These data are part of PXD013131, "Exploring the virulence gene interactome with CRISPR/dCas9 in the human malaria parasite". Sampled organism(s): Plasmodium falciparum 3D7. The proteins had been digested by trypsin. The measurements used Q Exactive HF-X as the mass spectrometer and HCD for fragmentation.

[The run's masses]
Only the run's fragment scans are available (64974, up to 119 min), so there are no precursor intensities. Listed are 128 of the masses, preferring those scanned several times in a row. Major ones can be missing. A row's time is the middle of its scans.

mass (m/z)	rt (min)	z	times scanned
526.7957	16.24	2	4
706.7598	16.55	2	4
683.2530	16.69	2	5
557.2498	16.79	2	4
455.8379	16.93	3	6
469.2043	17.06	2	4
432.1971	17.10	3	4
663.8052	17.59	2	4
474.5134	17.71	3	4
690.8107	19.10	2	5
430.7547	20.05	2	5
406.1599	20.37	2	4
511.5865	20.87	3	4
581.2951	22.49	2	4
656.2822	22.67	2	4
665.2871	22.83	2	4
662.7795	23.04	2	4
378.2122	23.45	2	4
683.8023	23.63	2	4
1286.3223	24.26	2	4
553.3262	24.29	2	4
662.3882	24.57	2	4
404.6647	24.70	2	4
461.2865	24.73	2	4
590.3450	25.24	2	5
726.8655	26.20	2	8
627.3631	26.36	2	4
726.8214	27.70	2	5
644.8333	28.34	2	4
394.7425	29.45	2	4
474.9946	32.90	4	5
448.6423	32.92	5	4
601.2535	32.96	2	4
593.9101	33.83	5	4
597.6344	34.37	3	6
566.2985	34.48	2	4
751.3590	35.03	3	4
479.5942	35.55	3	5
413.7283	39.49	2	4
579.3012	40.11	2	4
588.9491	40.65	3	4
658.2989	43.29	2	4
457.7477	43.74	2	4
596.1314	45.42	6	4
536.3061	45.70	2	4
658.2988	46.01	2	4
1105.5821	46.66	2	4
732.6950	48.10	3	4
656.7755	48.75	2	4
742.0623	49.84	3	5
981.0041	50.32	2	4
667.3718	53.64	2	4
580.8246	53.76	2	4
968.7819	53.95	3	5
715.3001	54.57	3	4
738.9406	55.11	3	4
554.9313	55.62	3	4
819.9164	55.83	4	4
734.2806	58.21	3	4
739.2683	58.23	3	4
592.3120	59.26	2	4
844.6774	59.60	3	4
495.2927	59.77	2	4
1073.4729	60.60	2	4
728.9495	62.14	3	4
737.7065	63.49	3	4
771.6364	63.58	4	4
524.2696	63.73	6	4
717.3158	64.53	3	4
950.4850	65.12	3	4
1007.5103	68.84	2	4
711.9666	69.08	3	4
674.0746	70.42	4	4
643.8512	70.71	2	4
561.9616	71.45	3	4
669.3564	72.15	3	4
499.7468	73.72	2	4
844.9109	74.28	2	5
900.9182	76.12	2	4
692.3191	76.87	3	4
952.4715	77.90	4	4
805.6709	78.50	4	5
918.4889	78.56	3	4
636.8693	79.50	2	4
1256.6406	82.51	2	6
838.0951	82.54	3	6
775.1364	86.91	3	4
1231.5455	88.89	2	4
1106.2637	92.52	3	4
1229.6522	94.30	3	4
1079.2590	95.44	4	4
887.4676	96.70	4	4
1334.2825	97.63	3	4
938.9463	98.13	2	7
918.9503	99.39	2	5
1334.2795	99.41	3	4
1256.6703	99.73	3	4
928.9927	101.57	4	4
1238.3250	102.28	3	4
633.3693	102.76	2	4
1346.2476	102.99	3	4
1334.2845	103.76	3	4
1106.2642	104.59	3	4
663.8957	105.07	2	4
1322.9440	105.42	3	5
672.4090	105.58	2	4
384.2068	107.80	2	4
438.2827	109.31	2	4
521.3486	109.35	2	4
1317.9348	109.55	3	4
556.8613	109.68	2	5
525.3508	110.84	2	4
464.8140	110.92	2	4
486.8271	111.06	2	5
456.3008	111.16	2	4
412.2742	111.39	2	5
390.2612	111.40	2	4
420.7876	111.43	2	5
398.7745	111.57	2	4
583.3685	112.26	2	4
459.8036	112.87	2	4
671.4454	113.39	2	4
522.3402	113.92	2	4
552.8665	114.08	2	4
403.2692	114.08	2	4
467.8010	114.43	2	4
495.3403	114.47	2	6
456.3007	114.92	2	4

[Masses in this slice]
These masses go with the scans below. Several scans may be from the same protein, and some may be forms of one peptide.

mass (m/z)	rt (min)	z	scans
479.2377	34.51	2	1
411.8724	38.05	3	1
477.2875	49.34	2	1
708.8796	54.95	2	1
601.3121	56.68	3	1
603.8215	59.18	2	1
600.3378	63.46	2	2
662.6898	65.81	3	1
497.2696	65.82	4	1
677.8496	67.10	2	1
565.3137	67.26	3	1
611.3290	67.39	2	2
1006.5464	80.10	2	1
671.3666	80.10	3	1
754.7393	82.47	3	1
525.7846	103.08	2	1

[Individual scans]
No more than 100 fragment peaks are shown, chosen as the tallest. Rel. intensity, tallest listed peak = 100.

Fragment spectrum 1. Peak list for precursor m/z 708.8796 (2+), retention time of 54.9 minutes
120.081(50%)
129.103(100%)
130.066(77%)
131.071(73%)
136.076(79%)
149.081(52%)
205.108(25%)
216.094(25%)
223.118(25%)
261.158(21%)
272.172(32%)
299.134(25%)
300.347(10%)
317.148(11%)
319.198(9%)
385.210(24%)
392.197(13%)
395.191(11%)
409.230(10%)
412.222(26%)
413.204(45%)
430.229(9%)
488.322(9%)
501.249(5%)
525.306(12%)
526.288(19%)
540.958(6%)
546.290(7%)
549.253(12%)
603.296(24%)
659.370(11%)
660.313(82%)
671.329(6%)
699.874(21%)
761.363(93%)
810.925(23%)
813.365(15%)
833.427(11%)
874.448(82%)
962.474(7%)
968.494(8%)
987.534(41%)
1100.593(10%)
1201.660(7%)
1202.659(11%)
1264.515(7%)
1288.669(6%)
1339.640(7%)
Explained peaks:
y3 +GGK: 261.158
y4 +M: 392.197
y6 +PN: 603.296
y7 +G: 660.313
y8 +T: 761.363
y9 +L: 874.448
y10 +L: 987.534
y11 +L: 1100.593
y12 +T: 1201.660
y13 +S: 1288.669
b2 +QS: 216.094
b3 +T: 317.148
b4 +L: 430.229
y1-18: 129.103
b3-18: 299.134
b4-18: 412.222
b4-17: 413.204
b5-18: 525.306
b5-17: 526.288
parent-18^2+: 699.874
Plausible peptides:
1. QSTLLLTGPNMGGK	99%

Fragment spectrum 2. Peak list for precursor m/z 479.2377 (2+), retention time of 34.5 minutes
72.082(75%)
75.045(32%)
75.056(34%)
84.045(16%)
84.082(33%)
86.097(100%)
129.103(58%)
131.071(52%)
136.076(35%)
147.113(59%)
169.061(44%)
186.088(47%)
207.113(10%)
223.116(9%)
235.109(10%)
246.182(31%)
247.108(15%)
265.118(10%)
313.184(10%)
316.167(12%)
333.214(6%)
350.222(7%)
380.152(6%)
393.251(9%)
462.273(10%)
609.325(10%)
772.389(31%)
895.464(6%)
Explained peaks:
y1 +K: 147.113
y2 +V: 246.182
y3 +F: 393.251
y5 +ES: 609.325
y6 +Y: 772.389
b2 +GQ: 186.088
y1-18: 129.103
y4-18: 462.273
b2-17: 169.061
SF-28 internal: 207.113
SF internal: 235.109
imm V: 72.082
imm E-18: 84.045
imm K-17: 84.082
imm Y: 136.076
Plausible peptides:
1. GQYESFVK	90%

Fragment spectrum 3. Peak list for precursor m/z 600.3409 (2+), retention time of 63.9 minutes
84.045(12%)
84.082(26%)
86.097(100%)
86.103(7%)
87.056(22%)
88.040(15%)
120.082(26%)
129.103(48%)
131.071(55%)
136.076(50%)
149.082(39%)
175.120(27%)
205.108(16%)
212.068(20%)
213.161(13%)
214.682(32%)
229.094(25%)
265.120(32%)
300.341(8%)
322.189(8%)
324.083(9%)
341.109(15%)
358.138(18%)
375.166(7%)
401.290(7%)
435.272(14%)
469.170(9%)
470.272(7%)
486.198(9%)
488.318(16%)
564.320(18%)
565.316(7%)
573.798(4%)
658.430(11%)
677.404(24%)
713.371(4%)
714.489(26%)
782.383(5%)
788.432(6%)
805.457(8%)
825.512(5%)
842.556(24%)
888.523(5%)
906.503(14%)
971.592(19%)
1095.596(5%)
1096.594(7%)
Explained peaks:
y1 +R: 175.120
y3 +LI: 401.290
y4 +S: 488.318
y6 +IL: 714.489
y7 +Q: 842.556
y8 +E: 971.592
b2 +NN: 229.094
b3 +E: 358.138
b4 +Q: 486.198
y7-17: 825.512
b2-17: 212.068
b3-17: 341.109
b4-17: 469.170
b7-17: 782.383
a1: 87.056
imm E-18: 84.045
imm L/I: 86.097
Plausible peptides:
1. NNEQILSLIR	99%

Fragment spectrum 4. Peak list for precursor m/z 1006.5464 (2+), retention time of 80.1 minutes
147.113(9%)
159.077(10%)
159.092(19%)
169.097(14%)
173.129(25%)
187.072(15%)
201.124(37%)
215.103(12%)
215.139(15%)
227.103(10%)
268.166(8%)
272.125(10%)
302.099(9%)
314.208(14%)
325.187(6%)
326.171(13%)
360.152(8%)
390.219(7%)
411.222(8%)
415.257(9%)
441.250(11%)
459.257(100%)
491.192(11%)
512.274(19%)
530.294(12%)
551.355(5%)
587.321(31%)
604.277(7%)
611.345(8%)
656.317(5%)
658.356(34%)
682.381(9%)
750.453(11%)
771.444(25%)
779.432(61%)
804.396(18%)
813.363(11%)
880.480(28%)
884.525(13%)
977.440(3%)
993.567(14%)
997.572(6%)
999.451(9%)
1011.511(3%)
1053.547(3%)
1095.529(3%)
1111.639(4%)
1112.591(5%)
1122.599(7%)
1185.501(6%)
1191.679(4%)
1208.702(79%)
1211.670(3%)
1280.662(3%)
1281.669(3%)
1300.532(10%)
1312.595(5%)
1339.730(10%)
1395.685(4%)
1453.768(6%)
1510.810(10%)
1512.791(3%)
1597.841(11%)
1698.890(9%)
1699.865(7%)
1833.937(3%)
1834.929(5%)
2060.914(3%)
Explained peaks:
y1 +K: 147.113
y5: 459.257
y6 +A: 530.294
y7 +G: 587.321
y8 +A: 658.356
y9 +L: 771.444
y10 +L: 884.525
y12 +NL: 1111.639
y13 +P: 1208.702
y14 +M: 1339.730
y15 +N: 1453.768
y16 +G: 1510.810
y17 +S: 1597.841
y18 +T: 1698.890
b2 +SI: 201.124
b3 +I: 314.208
b4 +T: 415.257
b8: 804.396
y5-18: 441.250
y13-17: 1191.679
b7-17: 656.317
a2: 173.129
GT internal: 159.077
AP internal: 169.097
IT internal: 215.139
PNL internal: 325.187
TSGN internal: 360.152
PNLLL internal: 551.355
Plausible peptides:
1. SIITSGNMPNLLLAGAPGTGK	99%

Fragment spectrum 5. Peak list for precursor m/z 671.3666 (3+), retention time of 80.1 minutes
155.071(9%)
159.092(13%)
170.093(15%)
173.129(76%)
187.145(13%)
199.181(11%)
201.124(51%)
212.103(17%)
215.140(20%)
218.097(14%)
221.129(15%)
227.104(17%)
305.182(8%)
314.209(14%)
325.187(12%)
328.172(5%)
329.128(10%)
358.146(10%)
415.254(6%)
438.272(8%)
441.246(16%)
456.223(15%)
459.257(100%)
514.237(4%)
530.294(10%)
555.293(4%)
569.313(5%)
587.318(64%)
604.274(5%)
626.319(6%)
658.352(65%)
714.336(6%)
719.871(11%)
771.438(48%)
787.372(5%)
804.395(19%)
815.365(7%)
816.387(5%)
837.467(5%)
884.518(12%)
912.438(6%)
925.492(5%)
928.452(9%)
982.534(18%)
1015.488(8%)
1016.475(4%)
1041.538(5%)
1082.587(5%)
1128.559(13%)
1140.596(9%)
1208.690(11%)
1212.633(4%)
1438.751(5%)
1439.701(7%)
The same neutral mass as scan 4, in a different charge state and at about the same time. Recurring here: that scan's b8, y5, y6, y7, y8, y9, y10 and y13.
Explained peaks:
y3 +TGK: 305.182
y5 +PG: 459.257
y6 +A: 530.294
y7 +G: 587.318
y8 +A: 658.352
y9 +L: 771.438
y10 +L: 884.518
y13 +PNL: 1208.690
b2 +SI: 201.124
b3 +I: 314.209
b4 +T: 415.254
b8: 804.395
b10 +PN: 1015.488
y5-18: 441.246
y5-18^2+: 221.129
b8-17: 787.372
a2: 173.129
IT-28 internal: 187.145
PN internal: 212.103
IT internal: 215.140
PNL internal: 325.187
PNLL internal: 438.272
Plausible peptides:
1. SIITSGNMPNLLLAGAPGTGK	99%

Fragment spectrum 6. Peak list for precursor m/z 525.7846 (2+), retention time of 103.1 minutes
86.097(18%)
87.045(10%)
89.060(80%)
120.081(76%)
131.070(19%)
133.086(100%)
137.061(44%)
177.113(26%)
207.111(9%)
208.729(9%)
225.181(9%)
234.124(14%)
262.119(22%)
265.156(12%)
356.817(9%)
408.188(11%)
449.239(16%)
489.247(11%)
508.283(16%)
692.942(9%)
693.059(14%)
Explained peaks:
y2 +FV: 265.156
y4 +PS: 449.239
b2 +NF: 262.119
b4 +LN: 489.247
a2: 234.124
imm L/I: 86.097
imm F: 120.081
Plausible peptides:
1. NFLNIPSFV	98%

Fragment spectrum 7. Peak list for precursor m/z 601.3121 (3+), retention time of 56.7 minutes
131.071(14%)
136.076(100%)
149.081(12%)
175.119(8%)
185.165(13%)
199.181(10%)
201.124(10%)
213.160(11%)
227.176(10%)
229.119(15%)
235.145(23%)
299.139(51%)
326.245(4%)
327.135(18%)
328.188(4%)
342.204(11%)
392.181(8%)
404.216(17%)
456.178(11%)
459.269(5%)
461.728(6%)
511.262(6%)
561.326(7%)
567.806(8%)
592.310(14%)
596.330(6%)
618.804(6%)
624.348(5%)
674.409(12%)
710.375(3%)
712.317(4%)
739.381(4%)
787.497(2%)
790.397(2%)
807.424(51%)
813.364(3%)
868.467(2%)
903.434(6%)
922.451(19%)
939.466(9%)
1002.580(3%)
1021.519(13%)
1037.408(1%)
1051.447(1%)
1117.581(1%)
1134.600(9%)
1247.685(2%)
Explained peaks:
y1 +R: 175.119
y4 +NAV: 459.269
y5 +H: 596.330
y6 +N: 710.375
y7 +P: 807.424
y7^2+: 404.216
y8 +D: 922.451
y8^2+: 461.728
y9 +V: 1021.519
y9^2+: 511.262
y10 +L: 1134.600
y10^2+: 567.806
y11 +I: 1247.685
y11^2+: 624.348
b2 +YY: 327.135
b3 +E: 456.178
y7-17: 790.397
y10-17: 1117.581
a2: 299.139
VI-28 internal: 185.165
IL-28 internal: 199.181
EV-28 internal: 201.124
VI internal: 213.160
IL internal: 227.176
EV internal: 229.119
VIL internal: 326.245
LVD internal: 328.188
EVI internal: 342.204
YEV internal: 392.181
imm Y: 136.076
Plausible peptides:
1. YYEVILVDPNHNAVR	99%

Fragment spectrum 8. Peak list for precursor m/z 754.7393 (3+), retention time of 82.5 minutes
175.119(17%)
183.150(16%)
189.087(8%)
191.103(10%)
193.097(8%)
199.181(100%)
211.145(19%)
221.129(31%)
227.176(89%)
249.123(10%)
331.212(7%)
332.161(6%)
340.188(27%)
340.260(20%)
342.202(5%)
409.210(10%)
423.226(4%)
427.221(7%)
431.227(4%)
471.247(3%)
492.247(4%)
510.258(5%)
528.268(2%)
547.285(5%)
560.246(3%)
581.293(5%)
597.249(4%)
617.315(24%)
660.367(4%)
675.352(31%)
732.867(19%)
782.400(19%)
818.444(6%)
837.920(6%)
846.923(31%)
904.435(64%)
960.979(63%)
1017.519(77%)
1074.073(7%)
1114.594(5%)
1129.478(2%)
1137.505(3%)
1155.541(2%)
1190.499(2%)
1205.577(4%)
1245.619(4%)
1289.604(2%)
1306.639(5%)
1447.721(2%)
Explained peaks:
y1 +R: 175.119
y12^2+: 675.352
y13^2+ +D: 732.867
y14^2+ +V: 782.400
y15^2+ +E: 846.923
y16^2+ +D: 904.435
y17^2+ +L: 960.979
y18^2+ +I: 1017.519
b2 +II: 227.176
b3 +I: 340.260
y10-17: 1114.594
y15-18^2+: 837.920
a2: 199.181
ILD internal: 342.202
ILDE internal: 471.247
Plausible peptides:
1. IIILDEVDSMTTAAQQSLRR selected as M+2	90%

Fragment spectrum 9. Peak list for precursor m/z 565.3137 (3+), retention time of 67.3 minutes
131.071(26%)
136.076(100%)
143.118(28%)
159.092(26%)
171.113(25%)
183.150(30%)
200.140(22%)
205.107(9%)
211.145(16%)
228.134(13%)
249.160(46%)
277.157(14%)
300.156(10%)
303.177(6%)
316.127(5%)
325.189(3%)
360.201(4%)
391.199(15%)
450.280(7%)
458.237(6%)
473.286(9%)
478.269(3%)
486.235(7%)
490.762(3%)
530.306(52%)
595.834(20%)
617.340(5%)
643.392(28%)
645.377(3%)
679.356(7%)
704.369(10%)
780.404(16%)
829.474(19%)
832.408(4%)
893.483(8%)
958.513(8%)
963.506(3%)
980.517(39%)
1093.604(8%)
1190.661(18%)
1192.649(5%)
Explained peaks:
y3 +KFR: 450.280
y5 +ND: 679.356
y6 +T: 780.404
y7 +I: 893.483
y8 +S: 980.517
y8^2+: 490.762
y9 +I: 1093.604
y10 +P: 1190.661
y10^2+: 595.834
b2 +YL: 277.157
b3 +N: 391.199
y8-17: 963.506
a2: 249.160
LP-28 internal: 183.150
LN-28 internal: 200.140
LP internal: 211.145
LN internal: 228.134
NLP internal: 325.189
imm Y: 136.076
Plausible peptides:
1. YLNLPISITNDKFR	99%

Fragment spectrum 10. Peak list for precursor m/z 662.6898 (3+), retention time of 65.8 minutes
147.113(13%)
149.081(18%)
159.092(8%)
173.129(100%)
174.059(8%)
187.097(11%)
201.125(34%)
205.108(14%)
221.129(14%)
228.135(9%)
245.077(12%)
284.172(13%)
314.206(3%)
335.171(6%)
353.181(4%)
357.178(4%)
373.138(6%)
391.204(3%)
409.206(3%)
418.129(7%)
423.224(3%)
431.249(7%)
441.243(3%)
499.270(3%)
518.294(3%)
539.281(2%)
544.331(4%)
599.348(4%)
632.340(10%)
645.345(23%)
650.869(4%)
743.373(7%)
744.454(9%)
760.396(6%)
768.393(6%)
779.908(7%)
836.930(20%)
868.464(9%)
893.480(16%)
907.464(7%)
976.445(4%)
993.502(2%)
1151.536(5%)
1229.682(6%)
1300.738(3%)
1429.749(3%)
Explained peaks:
y1 +K: 147.113
y2 +H: 284.172
y4 +LF: 544.331
y6 +VT: 744.454
y10: 1229.682
y11 +A: 1300.738
y11^2+: 650.869
y12 +E: 1429.749
y13^2+ +E: 779.908
y14^2+ +N: 836.930
y15^2+ +L: 893.480
b2 +SL: 201.125
b3 +L: 314.206
b5-18: 539.281
a2: 173.129
LN internal: 228.135
DE internal: 245.077
LNE internal: 357.178
NEE internal: 373.138
TLFH internal: 499.270
Plausible peptides:
1. SLLNEEADEKLVTLFHK	99%

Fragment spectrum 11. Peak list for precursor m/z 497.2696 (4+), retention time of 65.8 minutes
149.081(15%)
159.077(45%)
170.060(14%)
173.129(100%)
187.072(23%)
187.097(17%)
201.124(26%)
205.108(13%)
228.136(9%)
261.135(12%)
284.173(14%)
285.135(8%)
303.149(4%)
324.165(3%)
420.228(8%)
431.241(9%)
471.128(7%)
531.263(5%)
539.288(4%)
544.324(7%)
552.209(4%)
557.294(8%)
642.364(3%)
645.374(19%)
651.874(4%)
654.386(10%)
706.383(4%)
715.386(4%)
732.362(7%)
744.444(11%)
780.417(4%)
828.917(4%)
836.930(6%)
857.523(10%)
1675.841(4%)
Same neutral mass as scan 10, in a different charge state and at about the same time. Recurring here: scan 10's b2, y2, y4, y6 and y14^2+.
Explained peaks:
y2 +HK: 284.173
y3 +F: 431.241
y4 +L: 544.324
y5 +T: 645.374
y6 +V: 744.444
y7 +L: 857.523
y12^2+: 715.386
y14^2+ +NE: 836.930
b2 +SL: 201.124
b5 +LNE: 557.294
y11-17^2+: 642.364
y12-18^2+: 706.383
b5-18: 539.288
a2: 173.129
AD-28 internal: 159.077
AD internal: 187.072
LN internal: 228.136
FH internal: 285.135
Plausible peptides:
1. SLLNEEADEKLVTLFHK	99%

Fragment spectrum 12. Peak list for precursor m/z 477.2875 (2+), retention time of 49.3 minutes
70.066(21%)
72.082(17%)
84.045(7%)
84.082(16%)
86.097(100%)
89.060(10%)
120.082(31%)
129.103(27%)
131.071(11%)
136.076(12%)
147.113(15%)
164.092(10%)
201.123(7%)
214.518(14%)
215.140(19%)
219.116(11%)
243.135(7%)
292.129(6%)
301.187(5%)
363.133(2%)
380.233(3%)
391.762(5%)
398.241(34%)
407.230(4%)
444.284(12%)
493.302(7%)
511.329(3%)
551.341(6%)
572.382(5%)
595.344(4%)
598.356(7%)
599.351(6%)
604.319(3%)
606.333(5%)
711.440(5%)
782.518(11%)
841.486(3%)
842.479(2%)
Explained peaks:
y1 +K: 147.113
y3 +PG: 301.187
y4 +P: 398.241
y5 +L: 511.329
y6 +S: 598.356
y7 +I: 711.440
b2 +EI: 243.135
y1-18: 129.103
y4-18: 380.233
a2: 215.140
IS internal: 201.123
imm P: 70.066
imm E-18: 84.045
imm K-17: 84.082
imm L/I: 86.097
Plausible peptides:
1. EIISLPPGK	99%

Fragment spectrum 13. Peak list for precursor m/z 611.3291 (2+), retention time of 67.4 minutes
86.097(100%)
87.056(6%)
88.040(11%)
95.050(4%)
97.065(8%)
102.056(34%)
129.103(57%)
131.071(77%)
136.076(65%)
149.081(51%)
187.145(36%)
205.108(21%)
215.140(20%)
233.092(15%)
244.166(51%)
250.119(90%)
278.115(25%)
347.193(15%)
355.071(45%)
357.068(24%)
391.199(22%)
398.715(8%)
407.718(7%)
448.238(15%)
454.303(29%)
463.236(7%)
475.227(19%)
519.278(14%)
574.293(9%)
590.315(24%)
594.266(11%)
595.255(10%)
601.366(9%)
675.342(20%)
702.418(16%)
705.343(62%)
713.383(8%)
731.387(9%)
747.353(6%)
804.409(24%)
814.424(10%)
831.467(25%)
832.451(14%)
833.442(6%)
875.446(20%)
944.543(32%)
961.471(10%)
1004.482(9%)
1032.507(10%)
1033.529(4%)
Explained peaks:
y2 +PK: 244.166
y4 +PL: 454.303
y5 +F: 601.366
y6 +T: 702.418
y7 +E: 831.467
y8 +L: 944.543
b2 +NY: 278.115
b3 +L: 391.199
y1-18: 129.103
y7-17: 814.424
y7-17^2+: 407.718
b8-17: 961.471
a1: 87.056
a2: 250.119
imm L/I: 86.097
imm E: 102.056
imm Y: 136.076
Plausible peptides:
1. NYLETFPLPK	99%

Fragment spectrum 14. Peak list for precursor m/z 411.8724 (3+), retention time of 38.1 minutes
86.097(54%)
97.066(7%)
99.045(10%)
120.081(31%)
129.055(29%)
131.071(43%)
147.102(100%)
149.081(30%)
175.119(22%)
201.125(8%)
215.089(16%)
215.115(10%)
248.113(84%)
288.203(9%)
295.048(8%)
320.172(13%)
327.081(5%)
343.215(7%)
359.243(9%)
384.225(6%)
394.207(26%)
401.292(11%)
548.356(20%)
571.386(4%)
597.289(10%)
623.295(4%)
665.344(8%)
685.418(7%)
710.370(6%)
Explained peaks:
y1 +R: 175.119
y2 +L: 288.203
y3 +L: 401.292
y4 +F: 548.356
y5 +H: 685.418
y5^2+: 343.215
imm L/I: 86.097
imm F: 120.081
Plausible peptides:
1. QSDAM[Oxidation]HFLLR	99%

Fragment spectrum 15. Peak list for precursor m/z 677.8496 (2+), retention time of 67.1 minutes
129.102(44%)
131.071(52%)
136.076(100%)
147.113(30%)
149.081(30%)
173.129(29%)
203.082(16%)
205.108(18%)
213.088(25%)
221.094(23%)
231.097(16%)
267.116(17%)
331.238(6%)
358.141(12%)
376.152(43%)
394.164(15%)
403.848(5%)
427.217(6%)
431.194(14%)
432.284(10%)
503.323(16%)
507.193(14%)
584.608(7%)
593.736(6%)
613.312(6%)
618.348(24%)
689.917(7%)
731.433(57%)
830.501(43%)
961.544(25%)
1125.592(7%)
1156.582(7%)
Explained peaks:
y1 +K: 147.113
y3 +AL: 331.238
y4 +T: 432.284
y5 +A: 503.323
y6 +D: 618.348
y7 +L: 731.433
y8 +V: 830.501
y9 +M: 961.544
b2 +ET: 231.097
b3 +Y: 394.164
y1-18: 129.102
b2-18: 213.088
b3-18: 376.152
b4-18: 507.193
imm Y: 136.076
Plausible peptides:
1. ETYMVLDATALK	99%

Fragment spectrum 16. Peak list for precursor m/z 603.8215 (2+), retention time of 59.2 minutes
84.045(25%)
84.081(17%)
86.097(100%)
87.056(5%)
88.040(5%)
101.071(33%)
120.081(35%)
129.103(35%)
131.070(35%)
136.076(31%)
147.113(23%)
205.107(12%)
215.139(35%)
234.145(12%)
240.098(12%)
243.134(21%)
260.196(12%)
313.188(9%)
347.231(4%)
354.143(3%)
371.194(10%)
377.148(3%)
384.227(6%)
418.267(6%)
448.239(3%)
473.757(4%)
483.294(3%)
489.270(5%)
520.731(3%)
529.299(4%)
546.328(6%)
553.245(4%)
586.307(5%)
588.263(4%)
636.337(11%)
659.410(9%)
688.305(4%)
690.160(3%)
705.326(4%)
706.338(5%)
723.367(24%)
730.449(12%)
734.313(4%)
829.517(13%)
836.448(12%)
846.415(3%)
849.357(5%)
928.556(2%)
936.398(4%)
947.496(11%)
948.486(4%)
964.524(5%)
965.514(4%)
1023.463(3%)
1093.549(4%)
Explained peaks:
y1 +K: 147.113
y2 +L: 260.196
y4 +ND: 489.270
y5 +F: 636.337
y6 +S: 723.367
y7 +L: 836.448
y8 +Q: 964.524
y9 +E: 1093.549
b2 +LE: 243.134
b3 +Q: 371.194
y1-18: 129.103
y6-17: 706.338
y8-17: 947.496
y8-18^2+: 473.757
a2: 215.139
FND internal: 377.148
imm E-18: 84.045
imm K-17: 84.081
imm L/I: 86.097
imm N: 87.056
imm D: 88.040
imm Q: 101.071
imm F: 120.081
Plausible peptides:
1. LEQLSFNDLK	99%

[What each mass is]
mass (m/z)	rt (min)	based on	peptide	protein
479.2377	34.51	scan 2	GQYESFVK	Uncharacterized protein (Q8I367)
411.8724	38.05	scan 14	QSDAM[Oxidation]HFLLR	Ribosomal protein L15 (C0H4A6)
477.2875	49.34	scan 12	EIISLPPGK	Replication factor C subunit 4, putative (Q8I512)
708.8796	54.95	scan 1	QSTLLLTGPNMGGK	DNA mismatch repair protein (Q8I447)
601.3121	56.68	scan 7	YYEVILVDPNHNAVR	Ribosomal protein L15 (C0H4A6)
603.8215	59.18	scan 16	LEQLSFNDLK	carbamoyl-phosphate synthase (ammonia) (Q8IEN3)
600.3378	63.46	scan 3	NNEQILSLIR	DNA mismatch repair protein (Q8I447)
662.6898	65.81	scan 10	SLLNEEADEKLVTLFHK	DNA mismatch repair protein (Q8I447)
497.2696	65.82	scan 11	SLLNEEADEKLVTLFHK	DNA mismatch repair protein (Q8I447)
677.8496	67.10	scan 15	ETYMVLDATALK	DNA mismatch repair protein (Q8I447)
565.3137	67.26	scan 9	YLNLPISITNDKFR	DNA mismatch repair protein (Q8I447)
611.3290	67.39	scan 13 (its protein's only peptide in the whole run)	NYLETFPLPK	Pre-mRNA-splicing factor CWF7, putative (C6KSY5) (rests on one peptide)
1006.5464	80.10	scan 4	SIITSGNMPNLLLAGAPGTGK	Replication factor C subunit 4, putative (Q8I512)
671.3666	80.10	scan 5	SIITSGNMPNLLLAGAPGTGK	Replication factor C subunit 4, putative (Q8I512)
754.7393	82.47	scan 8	IIILDEVDSMTTAAQQSLRR selected as M+2	Replication factor C subunit 4, putative (Q8I512)
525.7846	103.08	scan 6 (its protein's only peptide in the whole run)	NFLNIPSFV	Nucleolar protein Nop52, putative (Q8I2K4) (rests on one peptide)

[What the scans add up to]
- Scans 1, 3, 9, 10, 11 and 15: 5 peptides of DNA mismatch repair protein (PF3D7_0505500, Q8I447). These scans cover residues 332-345, 733-744, 802-811, 1118-1131 and 1328-1344 of its 1350 residues.
- Scans 4, 5, 8 and 12: 3 peptides of Replication factor C subunit 4, putative (PF3D7_1241700, Q8I512). These scans cover residues 42-62, 106-114 and 117-136 of its 336 residues.
- Scans 7 and 14: 2 peptides of Ribosomal protein L15 (PF3D7_0415900, C0H4A6). These scans cover residues 15-24 and 130-144 of its 205 residues.